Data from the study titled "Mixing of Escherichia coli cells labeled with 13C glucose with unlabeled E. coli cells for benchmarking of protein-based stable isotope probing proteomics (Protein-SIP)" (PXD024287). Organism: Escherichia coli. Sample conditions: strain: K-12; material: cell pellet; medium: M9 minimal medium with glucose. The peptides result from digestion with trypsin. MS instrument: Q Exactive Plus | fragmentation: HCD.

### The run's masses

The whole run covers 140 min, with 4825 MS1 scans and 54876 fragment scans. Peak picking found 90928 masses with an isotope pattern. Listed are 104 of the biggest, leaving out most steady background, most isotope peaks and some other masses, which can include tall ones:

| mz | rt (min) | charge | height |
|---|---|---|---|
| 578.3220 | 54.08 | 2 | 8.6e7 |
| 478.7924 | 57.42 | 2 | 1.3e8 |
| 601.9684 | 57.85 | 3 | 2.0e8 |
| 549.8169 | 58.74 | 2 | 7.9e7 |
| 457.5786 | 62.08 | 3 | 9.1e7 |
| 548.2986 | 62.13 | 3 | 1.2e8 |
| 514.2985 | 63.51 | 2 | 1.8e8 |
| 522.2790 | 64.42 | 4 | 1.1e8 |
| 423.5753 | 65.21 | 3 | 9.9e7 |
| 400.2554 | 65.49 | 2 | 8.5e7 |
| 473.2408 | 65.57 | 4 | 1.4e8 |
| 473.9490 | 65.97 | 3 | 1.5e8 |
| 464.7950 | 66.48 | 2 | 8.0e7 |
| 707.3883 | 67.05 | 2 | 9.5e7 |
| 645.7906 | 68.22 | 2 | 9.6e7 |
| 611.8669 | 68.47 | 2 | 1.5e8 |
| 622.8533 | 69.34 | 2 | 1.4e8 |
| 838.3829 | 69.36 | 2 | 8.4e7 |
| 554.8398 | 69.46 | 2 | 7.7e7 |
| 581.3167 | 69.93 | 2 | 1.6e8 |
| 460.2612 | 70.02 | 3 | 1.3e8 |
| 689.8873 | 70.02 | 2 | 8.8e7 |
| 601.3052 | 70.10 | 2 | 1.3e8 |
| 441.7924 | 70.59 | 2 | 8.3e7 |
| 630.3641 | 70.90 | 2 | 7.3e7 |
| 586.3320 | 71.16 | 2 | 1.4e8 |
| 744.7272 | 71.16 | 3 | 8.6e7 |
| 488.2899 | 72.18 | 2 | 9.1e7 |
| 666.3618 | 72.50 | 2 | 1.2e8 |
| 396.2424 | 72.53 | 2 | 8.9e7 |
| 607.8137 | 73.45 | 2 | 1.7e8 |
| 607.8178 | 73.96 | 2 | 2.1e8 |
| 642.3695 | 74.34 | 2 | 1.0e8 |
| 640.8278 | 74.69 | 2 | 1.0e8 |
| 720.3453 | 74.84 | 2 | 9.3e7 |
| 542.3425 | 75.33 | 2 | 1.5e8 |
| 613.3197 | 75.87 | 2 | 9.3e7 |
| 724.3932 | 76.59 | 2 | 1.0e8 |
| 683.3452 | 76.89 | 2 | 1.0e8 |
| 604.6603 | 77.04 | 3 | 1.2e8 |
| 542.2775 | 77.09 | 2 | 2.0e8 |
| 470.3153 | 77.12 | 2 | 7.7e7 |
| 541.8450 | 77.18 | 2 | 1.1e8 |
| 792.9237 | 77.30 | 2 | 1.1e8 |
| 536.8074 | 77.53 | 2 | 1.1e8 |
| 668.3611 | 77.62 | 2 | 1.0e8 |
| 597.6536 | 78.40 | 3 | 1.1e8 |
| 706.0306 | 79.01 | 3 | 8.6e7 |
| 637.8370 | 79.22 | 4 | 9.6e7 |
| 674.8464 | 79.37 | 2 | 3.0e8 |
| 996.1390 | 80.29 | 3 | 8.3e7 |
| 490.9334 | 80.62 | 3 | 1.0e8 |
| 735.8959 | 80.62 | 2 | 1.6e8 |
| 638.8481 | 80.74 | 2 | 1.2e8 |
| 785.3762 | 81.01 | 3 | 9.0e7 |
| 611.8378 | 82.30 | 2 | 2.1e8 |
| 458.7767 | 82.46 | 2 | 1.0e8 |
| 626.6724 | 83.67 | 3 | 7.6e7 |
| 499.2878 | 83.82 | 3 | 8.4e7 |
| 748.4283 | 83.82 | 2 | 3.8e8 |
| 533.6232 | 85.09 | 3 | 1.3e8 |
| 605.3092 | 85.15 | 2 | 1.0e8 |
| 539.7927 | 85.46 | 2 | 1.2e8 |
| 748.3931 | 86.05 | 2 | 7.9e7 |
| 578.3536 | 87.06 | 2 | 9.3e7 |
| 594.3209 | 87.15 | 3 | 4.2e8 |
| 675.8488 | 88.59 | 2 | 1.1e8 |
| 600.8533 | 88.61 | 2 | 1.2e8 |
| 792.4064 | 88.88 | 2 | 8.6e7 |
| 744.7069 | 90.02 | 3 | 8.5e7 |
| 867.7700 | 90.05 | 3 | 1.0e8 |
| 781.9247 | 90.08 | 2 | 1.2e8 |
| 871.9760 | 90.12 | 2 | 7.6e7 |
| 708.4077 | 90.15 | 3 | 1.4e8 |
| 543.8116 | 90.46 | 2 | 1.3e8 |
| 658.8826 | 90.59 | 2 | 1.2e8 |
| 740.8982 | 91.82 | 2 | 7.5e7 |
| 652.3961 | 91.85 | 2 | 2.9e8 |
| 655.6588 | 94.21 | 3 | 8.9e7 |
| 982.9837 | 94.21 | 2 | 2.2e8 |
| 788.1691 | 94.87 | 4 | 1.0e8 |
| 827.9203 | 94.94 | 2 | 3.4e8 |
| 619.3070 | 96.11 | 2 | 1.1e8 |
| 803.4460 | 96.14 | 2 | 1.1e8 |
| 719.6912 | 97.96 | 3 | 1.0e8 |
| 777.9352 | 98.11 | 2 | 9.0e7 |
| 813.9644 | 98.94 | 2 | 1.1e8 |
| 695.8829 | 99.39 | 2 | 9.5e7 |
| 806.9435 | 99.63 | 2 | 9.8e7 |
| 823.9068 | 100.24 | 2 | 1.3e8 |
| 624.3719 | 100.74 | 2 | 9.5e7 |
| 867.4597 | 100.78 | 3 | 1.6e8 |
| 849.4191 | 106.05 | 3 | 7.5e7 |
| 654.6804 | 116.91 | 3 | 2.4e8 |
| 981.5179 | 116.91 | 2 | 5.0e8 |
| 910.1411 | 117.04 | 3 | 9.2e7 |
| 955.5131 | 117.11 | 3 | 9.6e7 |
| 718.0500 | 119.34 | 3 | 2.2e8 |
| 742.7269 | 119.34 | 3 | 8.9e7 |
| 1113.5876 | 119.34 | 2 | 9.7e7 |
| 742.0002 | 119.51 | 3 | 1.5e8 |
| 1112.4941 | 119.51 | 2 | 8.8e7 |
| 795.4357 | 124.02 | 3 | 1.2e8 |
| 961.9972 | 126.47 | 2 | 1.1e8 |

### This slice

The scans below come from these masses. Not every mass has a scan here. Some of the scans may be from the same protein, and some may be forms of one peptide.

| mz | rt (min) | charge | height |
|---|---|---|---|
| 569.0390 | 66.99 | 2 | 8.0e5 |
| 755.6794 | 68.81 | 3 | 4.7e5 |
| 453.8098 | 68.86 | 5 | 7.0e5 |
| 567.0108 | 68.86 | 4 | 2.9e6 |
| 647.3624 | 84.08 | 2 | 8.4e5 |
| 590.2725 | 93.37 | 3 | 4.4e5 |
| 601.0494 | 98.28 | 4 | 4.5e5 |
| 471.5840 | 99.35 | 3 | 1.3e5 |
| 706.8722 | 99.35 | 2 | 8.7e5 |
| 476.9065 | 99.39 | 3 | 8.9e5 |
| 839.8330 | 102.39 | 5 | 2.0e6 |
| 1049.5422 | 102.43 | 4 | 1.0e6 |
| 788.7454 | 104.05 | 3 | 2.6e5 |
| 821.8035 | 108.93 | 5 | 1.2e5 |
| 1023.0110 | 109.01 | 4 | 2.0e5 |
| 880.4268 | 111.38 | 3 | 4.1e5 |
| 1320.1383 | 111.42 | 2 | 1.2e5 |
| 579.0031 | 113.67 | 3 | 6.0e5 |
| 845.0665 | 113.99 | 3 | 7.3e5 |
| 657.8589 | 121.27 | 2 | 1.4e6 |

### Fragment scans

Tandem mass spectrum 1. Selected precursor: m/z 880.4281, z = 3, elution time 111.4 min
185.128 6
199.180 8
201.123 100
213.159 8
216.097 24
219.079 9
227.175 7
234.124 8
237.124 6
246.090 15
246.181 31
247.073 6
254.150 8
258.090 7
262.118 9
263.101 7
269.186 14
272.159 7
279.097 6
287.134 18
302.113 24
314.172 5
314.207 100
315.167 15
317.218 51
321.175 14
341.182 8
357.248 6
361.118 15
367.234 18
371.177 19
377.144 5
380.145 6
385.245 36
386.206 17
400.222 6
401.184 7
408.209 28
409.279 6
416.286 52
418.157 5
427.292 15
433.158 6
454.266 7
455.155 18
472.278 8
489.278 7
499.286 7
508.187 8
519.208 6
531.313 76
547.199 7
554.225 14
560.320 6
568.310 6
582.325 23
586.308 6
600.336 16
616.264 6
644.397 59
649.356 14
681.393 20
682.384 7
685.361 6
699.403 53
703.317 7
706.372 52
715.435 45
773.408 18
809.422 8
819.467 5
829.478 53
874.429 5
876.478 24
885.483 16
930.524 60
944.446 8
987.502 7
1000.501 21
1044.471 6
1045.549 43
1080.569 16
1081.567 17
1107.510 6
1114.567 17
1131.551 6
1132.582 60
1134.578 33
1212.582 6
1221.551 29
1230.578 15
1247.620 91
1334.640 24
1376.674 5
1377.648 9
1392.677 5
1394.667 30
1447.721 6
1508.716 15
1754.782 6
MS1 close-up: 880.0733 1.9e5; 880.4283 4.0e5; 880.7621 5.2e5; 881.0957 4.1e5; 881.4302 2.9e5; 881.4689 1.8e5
Proposed sequence: SLIASQVWDMNFDSDTNAIDVAVK - 0.99
Source protein: Transcriptional regulatory protein CusR (cusR, P0AD00)
Peak assignments: {"int IA": 185.13, "int LI-CO": 199.18, "b2+": 201.12, "int SQ": 216.10, "int DM-CO": 219.08, "int LI": 227.18, "int NF-CO": 234.12, "int MN": 246.09, "y2+": 246.18, "int DM": 247.07, "int IAS-H2O": 254.15, "int NF": 262.12, "int FD": 263.10, "int IAS": 272.16, "int ASQ": 287.13, "int WD": 302.11, "b3+": 314.21, "int SQV": 315.17, "y3+": 317.22, "a4+": 357.25, "int DMN": 361.12, "b4-H2O+": 367.23, "int NFD": 377.14, "b4+": 385.25, "int ASQV": 386.21, "int IASQ": 400.22, "int VWD": 401.18, "y4+": 416.29, "int SDTN": 418.16, "b5-H2O+": 454.27, "b5+": 472.28, "int DMNF": 508.19, "y5+": 531.31, "int WDMN": 547.20, "b6-H2O+": 582.33, "b6+": 600.34, "y6+": 644.40, "b7-H2O+": 681.39, "b7+": 699.40, "y7+": 715.44, "y8+": 829.48, "p-H2O+++": 874.43, "b8+": 885.48, "y9+": 930.52, "b9+": 1000.50, "y10+": 1045.55, "y11-H2O+": 1114.57, "b10+": 1131.55, "y11+": 1132.58, "y12-NH3+": 1230.58, "y12+": 1247.62, "y13-H2O+": 1376.67, "y13-NH3+": 1377.65, "y13+": 1394.67, "y14+": 1508.72, "y16+": 1754.78}

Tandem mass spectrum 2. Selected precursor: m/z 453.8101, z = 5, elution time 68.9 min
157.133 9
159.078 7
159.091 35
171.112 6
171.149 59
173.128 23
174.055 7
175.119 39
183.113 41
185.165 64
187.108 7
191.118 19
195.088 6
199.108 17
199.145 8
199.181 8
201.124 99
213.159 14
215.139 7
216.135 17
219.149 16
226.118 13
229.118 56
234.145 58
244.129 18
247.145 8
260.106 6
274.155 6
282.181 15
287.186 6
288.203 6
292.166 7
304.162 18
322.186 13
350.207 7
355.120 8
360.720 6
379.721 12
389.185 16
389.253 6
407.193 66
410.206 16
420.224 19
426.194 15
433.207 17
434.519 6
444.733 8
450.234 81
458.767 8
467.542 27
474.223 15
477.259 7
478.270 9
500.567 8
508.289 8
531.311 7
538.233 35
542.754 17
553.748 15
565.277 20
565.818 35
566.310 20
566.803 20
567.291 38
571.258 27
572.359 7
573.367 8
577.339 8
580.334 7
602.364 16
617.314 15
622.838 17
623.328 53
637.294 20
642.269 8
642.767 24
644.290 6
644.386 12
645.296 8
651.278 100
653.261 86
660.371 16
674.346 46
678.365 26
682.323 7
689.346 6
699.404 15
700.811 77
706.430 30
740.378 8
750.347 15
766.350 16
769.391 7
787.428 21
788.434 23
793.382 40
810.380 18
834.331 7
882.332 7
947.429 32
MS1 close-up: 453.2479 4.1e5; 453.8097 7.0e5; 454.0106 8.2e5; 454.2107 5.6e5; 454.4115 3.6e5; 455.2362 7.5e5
Proposed sequence: KYDMDLVVC[Carbamidomethyl]GHHQDFWSK - 0.99
Source protein: Universal stress protein A (uspA, P0AED2)
Peak assignments: {"W immonium": 159.09, "y2-H2O+": 216.14, "y2+": 234.15, "b2-H2O+": 274.16, "b2+": 292.17, "int C[Carbamidomethyl]GH": 355.12, "b3-H2O+": 389.19, "b3+": 407.19, "y3+": 420.22, "b7++": 433.21, "y10+++": 434.52, "y11+++": 467.54, "y7++": 474.22, "y12+++": 500.57, "b4+": 538.23, "y8++": 542.75, "b9-H2O++": 553.75, "y4+": 567.29, "y9++": 571.26, "y10-H2O++": 642.27, "y10-NH3++": 642.77, "y10++": 651.28, "b5+": 653.26, "y5+": 682.32, "y11++": 700.81, "y12++": 750.35, "b6+": 766.35, "y6+": 810.38, "y7+": 947.43}

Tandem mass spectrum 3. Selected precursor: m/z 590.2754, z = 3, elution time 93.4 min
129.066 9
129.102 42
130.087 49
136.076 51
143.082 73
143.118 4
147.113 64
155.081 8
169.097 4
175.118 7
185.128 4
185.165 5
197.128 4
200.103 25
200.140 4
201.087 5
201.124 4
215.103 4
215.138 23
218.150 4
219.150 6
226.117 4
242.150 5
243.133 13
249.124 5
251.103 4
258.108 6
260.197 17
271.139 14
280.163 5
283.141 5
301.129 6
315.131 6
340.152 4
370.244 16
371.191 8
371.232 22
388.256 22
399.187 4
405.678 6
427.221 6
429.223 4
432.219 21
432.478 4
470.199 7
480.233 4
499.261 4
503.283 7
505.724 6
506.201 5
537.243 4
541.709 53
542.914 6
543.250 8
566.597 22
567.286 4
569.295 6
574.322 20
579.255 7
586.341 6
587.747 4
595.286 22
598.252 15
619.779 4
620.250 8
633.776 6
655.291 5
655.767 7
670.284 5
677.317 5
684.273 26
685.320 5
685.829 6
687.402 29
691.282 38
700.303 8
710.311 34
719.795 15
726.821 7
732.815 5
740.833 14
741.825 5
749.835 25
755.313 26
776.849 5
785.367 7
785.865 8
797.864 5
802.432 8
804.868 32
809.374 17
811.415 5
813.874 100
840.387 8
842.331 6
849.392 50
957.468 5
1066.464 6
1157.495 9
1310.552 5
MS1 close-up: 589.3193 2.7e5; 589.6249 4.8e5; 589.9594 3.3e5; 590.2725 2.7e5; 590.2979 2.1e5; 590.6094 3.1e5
Proposed sequence: AAGAELVGMEDLADQIK + a calcium ion in place of two protons (+37.947 Da) (site open) - 0.90
Source protein: Large ribosomal subunit protein uL1 (rplA, P0A7L2)
Peak assignments: {"int AG": 129.07, "y1-H2O+": 129.10, "y1-NH3+": 130.09, "b2+": 143.08, "y1+": 147.11, "int LA": 185.13, "b3+": 200.10, "int AE": 201.09, "int EL-CO": 215.14, "int QI": 242.15, "int EL": 243.13, "int GAE": 258.11, "y2+": 260.20, "b4+": 271.14, "int ADQ": 315.13, "y3-H2O+": 370.24, "int GAEL": 371.19, "y3-NH3+": 371.23, "y3+": 388.26, "y4+": 503.28, "y15+++": 542.91, "y15+++ isotope": 543.25, "y16+++": 566.60, "y5+": 574.32, "y10++": 579.26, "y11-H2O++": 619.78, "y12++": 685.32, "y6+": 687.40, "y13-H2O++": 740.83, "y13++": 749.84, "y14-NH3++": 776.85, "y14++": 785.37, "y14++ isotope": 785.87, "y15-H2O++": 804.87, "y15++": 813.87, "y7+": 840.39, "y16++": 849.39, "y10+": 1157.50}

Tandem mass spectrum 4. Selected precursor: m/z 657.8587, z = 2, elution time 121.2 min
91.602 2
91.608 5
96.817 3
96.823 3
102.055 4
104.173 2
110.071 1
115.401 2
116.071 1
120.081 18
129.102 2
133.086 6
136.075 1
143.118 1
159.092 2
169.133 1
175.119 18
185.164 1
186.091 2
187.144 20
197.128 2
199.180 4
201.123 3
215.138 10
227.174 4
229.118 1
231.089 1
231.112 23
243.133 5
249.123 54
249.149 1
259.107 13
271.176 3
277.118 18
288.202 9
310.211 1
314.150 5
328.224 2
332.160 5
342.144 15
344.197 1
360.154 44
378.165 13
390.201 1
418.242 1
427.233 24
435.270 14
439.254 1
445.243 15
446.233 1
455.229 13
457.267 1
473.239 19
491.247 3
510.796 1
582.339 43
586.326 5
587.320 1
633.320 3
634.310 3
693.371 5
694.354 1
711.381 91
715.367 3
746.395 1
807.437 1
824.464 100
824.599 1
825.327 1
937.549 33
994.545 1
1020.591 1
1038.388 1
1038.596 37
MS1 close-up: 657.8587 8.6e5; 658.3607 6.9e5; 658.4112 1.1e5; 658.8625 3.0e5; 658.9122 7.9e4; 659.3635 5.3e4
Proposed sequence: EFTLLEFFLR - 0.99
Source protein: Transcriptional regulatory protein CusR (cusR, P0AD00)
Peak assignments: {"a1+": 102.06, "F immonium": 120.08, "y1+": 175.12, "int TL-CO": 187.14, "int TL-H2O": 197.13, "int LL-CO": 199.18, "int TL": 215.14, "int LL": 227.17, "int LE": 243.13, "a2+": 249.12, "b2-H2O+": 259.11, "y2-NH3+": 271.18, "b2+": 277.12, "y2+": 288.20, "int TLL-H2O": 310.21, "int TLL": 328.22, "b3-H2O+": 360.15, "b3+": 378.17, "int LEF": 390.20, "y3-NH3+": 418.24, "y3+": 435.27, "int TLLE": 457.27, "b4-H2O+": 473.24, "b4+": 491.25, "y8-H2O++": 510.80, "y4+": 582.34, "b5-H2O+": 586.33, "y5-H2O+": 693.37, "y5-NH3+": 694.35, "y5+": 711.38, "b6-H2O+": 715.37, "y6-NH3+": 807.44, "y6+": 824.46, "y7+": 937.55, "y8-H2O+": 1020.59, "y8+": 1038.60}

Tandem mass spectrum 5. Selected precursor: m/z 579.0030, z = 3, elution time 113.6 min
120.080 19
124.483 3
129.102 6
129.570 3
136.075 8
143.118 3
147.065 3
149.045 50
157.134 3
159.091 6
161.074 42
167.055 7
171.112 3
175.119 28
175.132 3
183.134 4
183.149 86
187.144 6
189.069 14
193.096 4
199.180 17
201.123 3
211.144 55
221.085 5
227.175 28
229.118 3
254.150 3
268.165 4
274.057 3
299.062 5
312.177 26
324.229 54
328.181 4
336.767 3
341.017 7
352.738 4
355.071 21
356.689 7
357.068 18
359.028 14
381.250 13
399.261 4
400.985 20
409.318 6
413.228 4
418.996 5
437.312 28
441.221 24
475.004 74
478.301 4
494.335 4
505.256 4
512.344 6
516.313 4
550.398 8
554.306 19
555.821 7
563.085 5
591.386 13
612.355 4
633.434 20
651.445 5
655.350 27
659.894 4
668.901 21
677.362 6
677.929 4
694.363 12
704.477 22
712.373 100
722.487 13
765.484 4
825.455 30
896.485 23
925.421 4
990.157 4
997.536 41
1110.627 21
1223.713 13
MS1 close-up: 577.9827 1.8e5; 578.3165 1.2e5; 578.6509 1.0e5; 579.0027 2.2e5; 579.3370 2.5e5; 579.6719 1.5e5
Proposed sequence: GMPILLLTALGTIEHR - 0.99
Source protein: Transcriptional regulatory protein CusR (cusR, P0AD00)
Peak assignments: {"a2+": 161.07, "y1+": 175.12, "b2+": 189.07, "y2+": 312.18, "int PIL": 324.23, "y5++": 328.18, "y6++": 356.69, "int LLTA": 399.26, "y7++": 413.23, "int PILL": 437.31, "y3+": 441.22, "y14+++": 516.31, "int PILLL": 550.40, "y4+": 554.31, "y10++": 555.82, "y11++": 612.36, "int PILLLT": 651.45, "y5+": 655.35, "y12-H2O++": 659.89, "y12++": 668.90, "y6-H2O+": 694.36, "y6+": 712.37, "y7+": 825.46, "y8+": 896.49, "y9+": 997.54, "y10+": 1110.63, "y11+": 1223.71}

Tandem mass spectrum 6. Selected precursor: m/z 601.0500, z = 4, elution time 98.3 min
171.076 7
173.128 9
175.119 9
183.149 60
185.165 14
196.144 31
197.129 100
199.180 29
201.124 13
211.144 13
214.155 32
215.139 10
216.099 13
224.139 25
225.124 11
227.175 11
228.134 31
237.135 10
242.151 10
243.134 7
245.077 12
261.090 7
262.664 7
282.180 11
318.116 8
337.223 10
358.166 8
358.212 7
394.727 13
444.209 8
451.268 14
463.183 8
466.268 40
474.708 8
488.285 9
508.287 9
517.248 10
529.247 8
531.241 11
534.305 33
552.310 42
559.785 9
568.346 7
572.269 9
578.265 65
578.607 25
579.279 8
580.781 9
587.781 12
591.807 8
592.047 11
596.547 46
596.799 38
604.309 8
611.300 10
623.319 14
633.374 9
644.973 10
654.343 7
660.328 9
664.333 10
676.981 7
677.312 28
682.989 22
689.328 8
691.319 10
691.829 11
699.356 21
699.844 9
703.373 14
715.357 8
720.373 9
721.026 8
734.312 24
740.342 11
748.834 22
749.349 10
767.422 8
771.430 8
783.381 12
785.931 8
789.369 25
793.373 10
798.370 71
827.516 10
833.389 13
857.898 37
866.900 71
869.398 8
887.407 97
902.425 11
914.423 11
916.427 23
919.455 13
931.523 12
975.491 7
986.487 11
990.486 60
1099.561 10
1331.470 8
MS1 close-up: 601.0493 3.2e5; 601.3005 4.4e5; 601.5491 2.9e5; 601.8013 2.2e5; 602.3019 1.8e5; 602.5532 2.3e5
Proposed sequence: QLINTVHVDMLIVPLRDEEE with a calcium ion in place of two protons (+37.947 Da) (unlocalised) - 0.90
Source protein: Universal stress protein A (uspA, P0AED2)
Peak assignments: {"int TV-CO": 173.13, "int PL-CO": 183.15, "int VP": 197.13, "int LI-CO": 199.18, "int TV": 201.12, "int PL": 211.14, "a2+": 214.16, "int NT": 216.10, "b2-H2O+": 224.14, "b2-NH3+": 225.12, "int LI": 227.18, "int IN": 228.13, "int VH": 237.14, "b2+": 242.15, "int DE": 245.08, "b3-H2O+": 337.22, "b7-H2O++": 394.73, "y7++": 444.21, "b4-H2O+": 451.27, "b5-H2O+": 552.31, "y14+++": 578.27, "p-H2O++++": 596.55, "p-NH3++++": 596.80, "y16+++": 644.97, "y17+++": 682.99, "b12-H2O++": 699.36, "b12-NH3++": 699.84, "y12++": 748.83, "y13-H2O++": 789.37, "y13++": 798.37, "y14-H2O++": 857.90, "y14++": 866.90, "y7-H2O+": 869.40, "y7+": 887.41, "y15++": 916.43, "y8+": 986.49, "y9+": 1099.56}

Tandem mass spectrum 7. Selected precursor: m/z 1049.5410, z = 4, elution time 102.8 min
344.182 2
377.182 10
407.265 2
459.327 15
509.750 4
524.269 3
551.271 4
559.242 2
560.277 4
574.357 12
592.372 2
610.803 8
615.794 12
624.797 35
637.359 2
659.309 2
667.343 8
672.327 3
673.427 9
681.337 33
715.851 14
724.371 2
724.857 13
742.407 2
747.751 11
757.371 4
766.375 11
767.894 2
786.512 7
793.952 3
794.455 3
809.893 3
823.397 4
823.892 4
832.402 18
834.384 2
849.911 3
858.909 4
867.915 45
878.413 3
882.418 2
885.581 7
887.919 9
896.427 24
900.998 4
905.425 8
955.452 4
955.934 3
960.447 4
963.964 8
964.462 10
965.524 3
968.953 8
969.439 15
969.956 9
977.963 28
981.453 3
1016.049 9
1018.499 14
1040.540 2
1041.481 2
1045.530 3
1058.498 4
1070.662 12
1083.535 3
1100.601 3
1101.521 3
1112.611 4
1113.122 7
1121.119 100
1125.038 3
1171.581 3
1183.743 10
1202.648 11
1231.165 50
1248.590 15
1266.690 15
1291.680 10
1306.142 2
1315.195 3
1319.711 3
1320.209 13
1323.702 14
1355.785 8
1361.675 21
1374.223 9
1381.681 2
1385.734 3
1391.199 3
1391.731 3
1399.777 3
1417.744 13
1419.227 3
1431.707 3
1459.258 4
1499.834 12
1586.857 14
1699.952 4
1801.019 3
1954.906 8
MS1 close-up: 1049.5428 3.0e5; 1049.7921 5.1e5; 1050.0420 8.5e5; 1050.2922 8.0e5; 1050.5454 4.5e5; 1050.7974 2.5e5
Proposed sequence: ISEETHHALTELSTNAGYPITETLSGSGDLGQVLVDAIKK - 0.99
Source protein: Universal stress protein A (uspA, P0AED2)
Peak assignments: {"int LTE": 344.18, "y4+": 459.33, "b9++": 509.75, "b10-H2O++": 551.27, "b10++": 560.28, "y5+": 574.36, "y11++": 592.37, "b11-H2O++": 615.79, "b11++": 624.80, "b12-H2O++": 672.33, "y6+": 673.43, "b12++": 681.34, "b13-H2O++": 715.85, "b13++": 724.86, "y22+++": 747.75, "b14-H2O++": 766.38, "y7+": 786.51, "y16++": 793.95, "y16++ isotope": 794.46, "b15-H2O++": 823.40, "b15-NH3++": 823.89, "b15++": 832.40, "b7+": 834.38, "b16-H2O++": 858.91, "b16++": 867.92, "y8+": 885.58, "b17-NH3++": 887.92, "b17++": 896.43, "y18++": 901.00, "b8+": 905.43, "y19++": 965.52, "b18-H2O++": 968.95, "b18-NH3++": 969.44, "b18++": 977.96, "y20++": 1016.05, "b9+": 1018.50, "y10+": 1070.66, "b10-H2O+": 1101.52, "y22-NH3++": 1112.61, "y22-NH3++ isotope": 1113.12, "y22++": 1121.12, "b21-NH3++": 1125.04, "y11+": 1183.74, "y23++": 1202.65, "y24++": 1231.17, "b11+": 1248.59, "y25++": 1266.69, "y26-NH3++": 1315.20, "y26++": 1323.70, "y13+": 1355.79, "b12+": 1361.68, "y27++": 1374.22, "y28++": 1417.74, "y15+": 1499.83, "y16+": 1586.86, "y17+": 1699.95, "y18+": 1801.02, "b18+": 1954.91}

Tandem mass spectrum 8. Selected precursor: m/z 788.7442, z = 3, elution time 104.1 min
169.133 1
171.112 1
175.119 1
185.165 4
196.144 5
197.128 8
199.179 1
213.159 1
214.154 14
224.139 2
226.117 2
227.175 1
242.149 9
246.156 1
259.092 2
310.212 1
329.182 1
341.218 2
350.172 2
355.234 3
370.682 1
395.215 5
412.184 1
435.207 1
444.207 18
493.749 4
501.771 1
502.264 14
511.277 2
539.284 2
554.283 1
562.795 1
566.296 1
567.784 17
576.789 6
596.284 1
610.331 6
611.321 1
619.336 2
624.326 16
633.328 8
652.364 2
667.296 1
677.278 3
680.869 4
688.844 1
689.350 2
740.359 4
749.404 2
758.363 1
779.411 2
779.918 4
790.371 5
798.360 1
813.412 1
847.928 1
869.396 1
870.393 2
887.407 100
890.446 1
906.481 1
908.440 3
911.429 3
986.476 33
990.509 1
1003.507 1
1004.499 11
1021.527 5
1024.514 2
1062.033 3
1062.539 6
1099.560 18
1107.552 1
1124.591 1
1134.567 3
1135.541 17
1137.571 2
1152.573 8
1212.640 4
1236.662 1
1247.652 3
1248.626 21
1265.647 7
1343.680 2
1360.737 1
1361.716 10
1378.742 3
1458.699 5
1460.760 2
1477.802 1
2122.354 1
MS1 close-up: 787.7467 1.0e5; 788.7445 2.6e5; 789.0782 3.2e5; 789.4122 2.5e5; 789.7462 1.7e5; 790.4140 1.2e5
Against scan 6, this peptide measures about 36.96 Da lighter. Shared peaks include that scan's b2+, y7+, y7++, y8+ and y9+.
Proposed sequence: QLIN[Deamidated]TVHVDMLIVPLRDEEE - 0.95
Source protein: Universal stress protein A (uspA, P0AED2)
Peak assignments: {"int VP-CO": 169.13, "int IV-CO": 185.17, "int VP": 197.13, "int LI-CO": 199.18, "int IV": 213.16, "a2+": 214.15, "b2-H2O+": 224.14, "int LI": 227.18, "b2+": 242.15, "y2-H2O+": 259.09, "int IVP": 310.21, "b3+": 355.23, "b7-H2O++": 395.22, "y7-H2O++": 435.21, "y7++": 444.21, "y8++": 493.75, "b9-H2O++": 502.26, "b5-NH3+": 554.28, "b10-H2O++": 567.78, "b10++": 576.79, "b11-H2O++": 624.33, "b11++": 633.33, "b6-H2O+": 652.36, "y5+": 677.28, "b12-H2O++": 680.87, "int PLRDEE": 740.36, "b14-NH3++": 779.41, "y14++": 847.93, "y7-H2O+": 869.40, "y7-NH3+": 870.39, "y7+": 887.41, "y8+": 986.48, "b9-H2O+": 1003.51, "b9-NH3+": 1004.50, "b9+": 1021.53, "y18++": 1062.03, "y18++ isotope": 1062.54, "y9+": 1099.56, "b10-H2O+": 1134.57, "b10-NH3+": 1135.54, "b10+": 1152.57, "y10+": 1212.64, "b11-H2O+": 1247.65, "b11-NH3+": 1248.63, "b11+": 1265.65, "y11+": 1343.68, "b12-H2O+": 1360.74, "b12-NH3+": 1361.72, "b12+": 1378.74, "y12+": 1458.70, "b13-NH3+": 1460.76, "b13+": 1477.80}

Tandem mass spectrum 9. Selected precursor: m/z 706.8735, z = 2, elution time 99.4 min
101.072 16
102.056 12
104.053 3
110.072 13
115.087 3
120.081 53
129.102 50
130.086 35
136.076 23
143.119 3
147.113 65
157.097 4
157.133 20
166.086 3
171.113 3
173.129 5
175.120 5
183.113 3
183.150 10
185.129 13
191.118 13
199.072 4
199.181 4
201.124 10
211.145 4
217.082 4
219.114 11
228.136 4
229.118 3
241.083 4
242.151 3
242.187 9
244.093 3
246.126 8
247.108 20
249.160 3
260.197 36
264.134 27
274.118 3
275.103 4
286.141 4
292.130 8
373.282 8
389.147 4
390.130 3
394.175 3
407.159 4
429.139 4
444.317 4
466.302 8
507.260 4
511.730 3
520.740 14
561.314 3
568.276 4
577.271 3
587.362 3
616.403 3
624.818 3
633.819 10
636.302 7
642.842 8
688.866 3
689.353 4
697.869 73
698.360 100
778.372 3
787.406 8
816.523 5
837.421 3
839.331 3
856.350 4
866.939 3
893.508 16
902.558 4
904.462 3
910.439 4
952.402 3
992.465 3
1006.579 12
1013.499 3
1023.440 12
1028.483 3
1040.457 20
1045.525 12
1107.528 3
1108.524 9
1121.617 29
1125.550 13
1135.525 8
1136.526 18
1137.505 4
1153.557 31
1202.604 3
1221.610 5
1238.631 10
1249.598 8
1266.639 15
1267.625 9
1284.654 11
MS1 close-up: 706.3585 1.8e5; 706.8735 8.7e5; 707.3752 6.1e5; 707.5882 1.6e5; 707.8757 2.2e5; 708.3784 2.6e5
Proposed sequence: QYDINEAIALLK with a sodium ion in place of a proton (+21.982 Da) (unlocalised) - 0.90
Source protein: Large ribosomal subunit protein uL1 (rplA, P0A7L2)
Peak assignments: {"a1+": 101.07, "y1-H2O+": 129.10, "y1-NH3+": 130.09, "Y immonium": 136.08, "y1+": 147.11, "int AI-CO": 157.13, "int AI": 185.13, "int DI-CO": 201.12, "int IN": 228.14, "int DI": 229.12, "y2-H2O+": 242.19, "y2+": 260.20, "a2+": 264.13, "b2-H2O+": 274.12, "b2-NH3+": 275.10, "b2+": 292.13, "y3+": 373.28, "b3-H2O+": 389.15, "b3-NH3+": 390.13, "b3+": 407.16, "y4+": 444.32, "y10++": 561.31, "y11++": 642.84, "p-H2O++": 697.87, "p-NH3++": 698.36, "b7-NH3+": 839.33, "b7+": 856.35, "y8+": 893.51, "b8-NH3+": 952.40, "y9+": 1006.58, "b9-NH3+": 1023.44, "b9+": 1040.46, "y10+": 1121.62, "a10+": 1125.55, "b10-NH3+": 1136.53, "b10+": 1153.56, "b11-NH3+": 1249.60, "b11+": 1266.64}

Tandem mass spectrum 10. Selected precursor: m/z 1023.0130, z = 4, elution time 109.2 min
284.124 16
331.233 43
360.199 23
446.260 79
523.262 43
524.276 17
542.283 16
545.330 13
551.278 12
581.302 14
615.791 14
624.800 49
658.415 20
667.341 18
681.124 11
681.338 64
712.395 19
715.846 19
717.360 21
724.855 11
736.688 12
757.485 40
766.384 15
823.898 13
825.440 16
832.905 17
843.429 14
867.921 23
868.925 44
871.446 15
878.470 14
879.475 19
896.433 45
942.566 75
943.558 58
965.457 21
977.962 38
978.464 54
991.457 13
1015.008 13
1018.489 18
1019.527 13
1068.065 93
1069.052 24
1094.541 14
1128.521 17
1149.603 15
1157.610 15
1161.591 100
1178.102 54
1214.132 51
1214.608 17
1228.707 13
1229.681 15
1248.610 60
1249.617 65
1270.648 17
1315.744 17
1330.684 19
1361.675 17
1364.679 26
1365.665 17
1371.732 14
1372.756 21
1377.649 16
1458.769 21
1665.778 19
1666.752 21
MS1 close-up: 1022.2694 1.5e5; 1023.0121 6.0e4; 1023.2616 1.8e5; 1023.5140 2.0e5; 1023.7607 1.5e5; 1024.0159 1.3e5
Proposed sequence: ISEETHHALTELSTNAGYPITETLSGSGDLGQVLVDAIK with a sodium ion in place of a proton (+21.982 Da); the site is not settled - 0.40; alternatively anything else - 0.60
Source protein: Universal stress protein A (uspA, P0AED2), if the peptide is right
Peak assignments: {"y3+": 331.23, "y4+": 446.26, "y5+": 545.33, "b10-H2O++": 551.28, "b11-H2O++": 615.79, "b11++": 624.80, "y6+": 658.42, "b12++": 681.34, "b13-H2O++": 715.85, "b13++": 724.86, "y7+": 757.49, "b14-H2O++": 766.38, "b15-NH3++": 823.90, "b16++": 867.92, "b17++": 896.43, "y9+": 942.57, "b18++": 977.96, "b18++ isotope": 978.46, "b9+": 1018.49, "y20++": 1019.53, "y21++": 1068.07, "y22++": 1149.60, "y23++": 1178.10, "b11+": 1248.61, "b11+ isotope": 1249.62, "y25++": 1270.65, "b12+": 1361.68, "y27++": 1364.68, "y14+": 1371.73, "y15+": 1458.77, "b32++": 1666.75}

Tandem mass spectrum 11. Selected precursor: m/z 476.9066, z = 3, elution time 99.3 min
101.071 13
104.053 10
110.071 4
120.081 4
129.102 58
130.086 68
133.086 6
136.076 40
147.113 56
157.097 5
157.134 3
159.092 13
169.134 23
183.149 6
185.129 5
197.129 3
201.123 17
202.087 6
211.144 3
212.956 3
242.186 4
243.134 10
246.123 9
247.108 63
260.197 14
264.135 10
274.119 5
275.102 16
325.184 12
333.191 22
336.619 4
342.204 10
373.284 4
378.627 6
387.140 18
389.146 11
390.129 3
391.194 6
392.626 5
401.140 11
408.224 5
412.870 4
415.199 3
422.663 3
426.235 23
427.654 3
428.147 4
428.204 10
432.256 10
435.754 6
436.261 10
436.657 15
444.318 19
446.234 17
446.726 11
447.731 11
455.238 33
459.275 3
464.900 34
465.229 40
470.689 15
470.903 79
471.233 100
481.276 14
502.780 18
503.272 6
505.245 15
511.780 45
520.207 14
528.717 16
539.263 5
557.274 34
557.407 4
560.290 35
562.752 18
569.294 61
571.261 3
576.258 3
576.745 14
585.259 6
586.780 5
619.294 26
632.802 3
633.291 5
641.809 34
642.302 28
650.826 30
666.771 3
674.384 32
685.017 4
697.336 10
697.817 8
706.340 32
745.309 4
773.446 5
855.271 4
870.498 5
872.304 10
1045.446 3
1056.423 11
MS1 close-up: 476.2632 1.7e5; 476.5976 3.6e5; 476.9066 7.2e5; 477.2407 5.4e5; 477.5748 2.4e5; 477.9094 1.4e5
Against scan 9, this peptide measures about 15.97 Da heavier. Recurring here: that scan's y1+, y2+, y3+ and y4+. Moved by the same mass, divided by the ion's charge: that scan's b7+ to 872.30, b9+ to 1056.42, y10++ to 569.29, y11++ to 650.83.
Proposed sequence: QYDINEAIALLK and a calcium ion in place of two protons (+37.947 Da), position not fixed by the fragments - 0.90
Source protein: Large ribosomal subunit protein uL1 (rplA, P0A7L2)
Peak assignments: {"a1+": 101.07, "y1-H2O+": 129.10, "y1-NH3+": 130.09, "Y immonium": 136.08, "y1+": 147.11, "int AI-CO": 157.13, "int AI": 185.13, "y2-H2O+": 242.19, "y2+": 260.20, "a2+": 264.14, "b2-H2O+": 274.12, "b2-NH3+": 275.10, "y3+": 373.28, "b3-H2O+": 389.15, "b3-NH3+": 390.13, "y4+": 444.32, "y8-H2O++": 446.23, "y8-NH3++": 446.73, "y8++": 455.24, "p-H2O+++": 470.90, "p-NH3+++": 471.23, "y9-H2O++": 502.78, "y9-NH3++": 503.27, "y9++": 511.78, "y5+": 557.41, "y10-H2O++": 560.29, "y10++": 569.29, "y11++": 650.83, "b7+": 872.30, "b9+": 1056.42}

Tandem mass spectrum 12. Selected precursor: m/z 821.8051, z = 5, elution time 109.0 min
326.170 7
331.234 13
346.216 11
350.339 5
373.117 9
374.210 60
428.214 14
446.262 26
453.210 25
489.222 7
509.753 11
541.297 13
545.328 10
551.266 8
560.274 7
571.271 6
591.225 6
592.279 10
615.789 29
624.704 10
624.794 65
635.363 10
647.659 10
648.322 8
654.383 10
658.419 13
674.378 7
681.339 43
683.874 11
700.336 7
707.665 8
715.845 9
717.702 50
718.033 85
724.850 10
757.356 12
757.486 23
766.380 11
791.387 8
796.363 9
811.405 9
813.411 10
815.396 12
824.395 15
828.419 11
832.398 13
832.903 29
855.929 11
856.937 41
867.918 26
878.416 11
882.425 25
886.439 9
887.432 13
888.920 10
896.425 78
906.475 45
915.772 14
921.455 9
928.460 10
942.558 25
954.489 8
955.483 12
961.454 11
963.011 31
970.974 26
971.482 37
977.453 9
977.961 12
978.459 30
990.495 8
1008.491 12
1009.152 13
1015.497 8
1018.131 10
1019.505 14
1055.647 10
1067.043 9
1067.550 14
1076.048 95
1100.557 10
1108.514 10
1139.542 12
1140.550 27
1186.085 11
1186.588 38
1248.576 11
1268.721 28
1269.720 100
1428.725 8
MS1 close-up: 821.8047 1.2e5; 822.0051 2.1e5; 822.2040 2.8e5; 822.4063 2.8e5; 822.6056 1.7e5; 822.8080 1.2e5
Relative to scan 7, this peptide measures about 90.15 Da lighter. Recurring here: scan 7's b11+, b11++, b12++, b13++, b15++, b16++, b17++ and b18++. Moved by the same mass, divided by the ion's charge: that scan's y18++ to 855.93 (y17++ here), y20++ to 970.97 (y19++ here), y22++ to 1076.05 (y21++ here), y24++ to 1186.09 (y23++ here).
Proposed sequence: ISEETHHALTELSTNAGYPITETLSGSGDLGQVLVDAIK with a calcium ion in place of two protons (+37.947 Da) (unlocalised) - 0.90
Source protein: Universal stress protein A (uspA, P0AED2)
Peak assignments: {"y3+": 331.23, "y4+": 446.26, "b8++": 453.21, "b9++": 509.75, "y5+": 545.33, "b10-H2O++": 551.27, "b10++": 560.27, "b11-H2O++": 615.79, "b11++": 624.79, "y6+": 658.42, "b12++": 681.34, "b13-H2O++": 715.85, "b13++": 724.85, "y7+": 757.49, "b14-H2O++": 766.38, "b15++": 832.40, "y17++": 855.93, "b16++": 867.92, "b17-H2O++": 887.43, "b17++": 896.43, "y9+": 942.56, "y19++": 970.97, "y19++ isotope": 971.48, "b18++": 977.96, "y10+": 1055.65, "y21-H2O++": 1067.04, "y21-H2O++ isotope": 1067.55, "y21++": 1076.05, "y23++": 1186.09, "b11+": 1248.58}

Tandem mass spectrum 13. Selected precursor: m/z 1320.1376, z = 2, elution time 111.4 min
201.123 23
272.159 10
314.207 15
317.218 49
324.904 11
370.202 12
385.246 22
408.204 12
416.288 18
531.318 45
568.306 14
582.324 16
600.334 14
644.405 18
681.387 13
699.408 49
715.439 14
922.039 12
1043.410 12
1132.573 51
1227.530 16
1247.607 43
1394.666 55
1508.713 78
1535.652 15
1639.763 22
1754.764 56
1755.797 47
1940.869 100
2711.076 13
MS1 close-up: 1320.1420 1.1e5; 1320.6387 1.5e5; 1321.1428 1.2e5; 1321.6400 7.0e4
The same neutral mass as scan 1, in a different charge state and at about the same time. Shared peaks include scan 1's y5+, y6+, y7+, y11+, y12+, y13+, y14+ and y16+.
Proposed sequence: SLIASQVWDMNFDSDTNAIDVAVK - 0.99
Source protein: Transcriptional regulatory protein CusR (cusR, P0AD00)
Peak assignments: {"b2+": 201.12, "int IAS": 272.16, "b3+": 314.21, "y3+": 317.22, "b4+": 385.25, "y4+": 416.29, "y5+": 531.32, "b6-H2O+": 582.32, "b6+": 600.33, "y6+": 644.41, "b7-H2O+": 681.39, "b7+": 699.41, "y7+": 715.44, "y11+": 1132.57, "y12+": 1247.61, "y13+": 1394.67, "y14+": 1508.71, "y15+": 1639.76, "y16+": 1754.76, "y17+": 1940.87}

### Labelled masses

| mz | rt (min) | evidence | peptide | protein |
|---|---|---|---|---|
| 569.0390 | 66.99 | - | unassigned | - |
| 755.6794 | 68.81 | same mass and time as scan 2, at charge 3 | KYDMDLVVC[Carbamidomethyl]GHHQDFWSK | uspA |
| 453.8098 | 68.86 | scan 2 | KYDMDLVVC[Carbamidomethyl]GHHQDFWSK | uspA |
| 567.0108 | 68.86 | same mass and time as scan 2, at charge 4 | KYDMDLVVC[Carbamidomethyl]GHHQDFWSK | uspA |
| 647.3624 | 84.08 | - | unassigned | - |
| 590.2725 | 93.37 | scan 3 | AAGAELVGMEDLADQIK with a calcium ion in place of two protons (+37.947 Da); the site is not settled | rplA |
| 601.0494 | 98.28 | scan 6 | QLINTVHVDMLIVPLRDEEE and a calcium ion in place of two protons (+37.947 Da), position not fixed by the fragments | uspA |
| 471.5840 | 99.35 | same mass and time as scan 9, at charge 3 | QYDINEAIALLK with a sodium ion in place of a proton (+21.982 Da); the site is not settled | rplA |
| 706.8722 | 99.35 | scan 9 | QYDINEAIALLK with a sodium ion in place of a proton (+21.982 Da) (unlocalised) | rplA |
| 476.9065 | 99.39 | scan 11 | QYDINEAIALLK plus a calcium ion in place of two protons (+37.947 Da), site not determined | rplA |
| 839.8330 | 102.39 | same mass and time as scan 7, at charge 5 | ISEETHHALTELSTNAGYPITETLSGSGDLGQVLVDAIKK | uspA |
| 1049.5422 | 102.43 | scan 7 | ISEETHHALTELSTNAGYPITETLSGSGDLGQVLVDAIKK | uspA |
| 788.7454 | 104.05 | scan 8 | QLIN[Deamidated]TVHVDMLIVPLRDEEE | uspA |
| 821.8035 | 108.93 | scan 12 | ISEETHHALTELSTNAGYPITETLSGSGDLGQVLVDAIK plus a calcium ion in place of two protons (+37.947 Da), site not determined | uspA |
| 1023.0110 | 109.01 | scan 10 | ISEETHHALTELSTNAGYPITETLSGSGDLGQVLVDAIK plus a sodium ion in place of a proton (+21.982 Da), site not determined (only a guess) | uspA, if the peptide is right |
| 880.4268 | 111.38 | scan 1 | SLIASQVWDMNFDSDTNAIDVAVK | cusR |
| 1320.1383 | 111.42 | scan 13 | SLIASQVWDMNFDSDTNAIDVAVK | cusR |
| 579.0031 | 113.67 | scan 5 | GMPILLLTALGTIEHR | cusR |
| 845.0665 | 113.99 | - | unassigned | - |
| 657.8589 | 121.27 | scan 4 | EFTLLEFFLR | cusR |

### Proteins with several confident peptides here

- Scans 1, 4, 5 and 13: 3 peptides of Transcriptional regulatory protein CusR (cusR, P0AD00). These scans cover residues 72-87, 155-164 and 173-196 of its 227 residues.
- Scans 2, 6, 7, 8 and 12: 4 peptides of Universal stress protein A (uspA, P0AED2). These scans cover residues 62-118 and 125-144 of its 144 residues. Scan 10 may belong here too.
- Scans 3, 9 and 11: 2 peptides of Large ribosomal subunit protein uL1 (rplA, P0A7L2). These scans cover residues 20-31 and 89-105 of its 234 residues.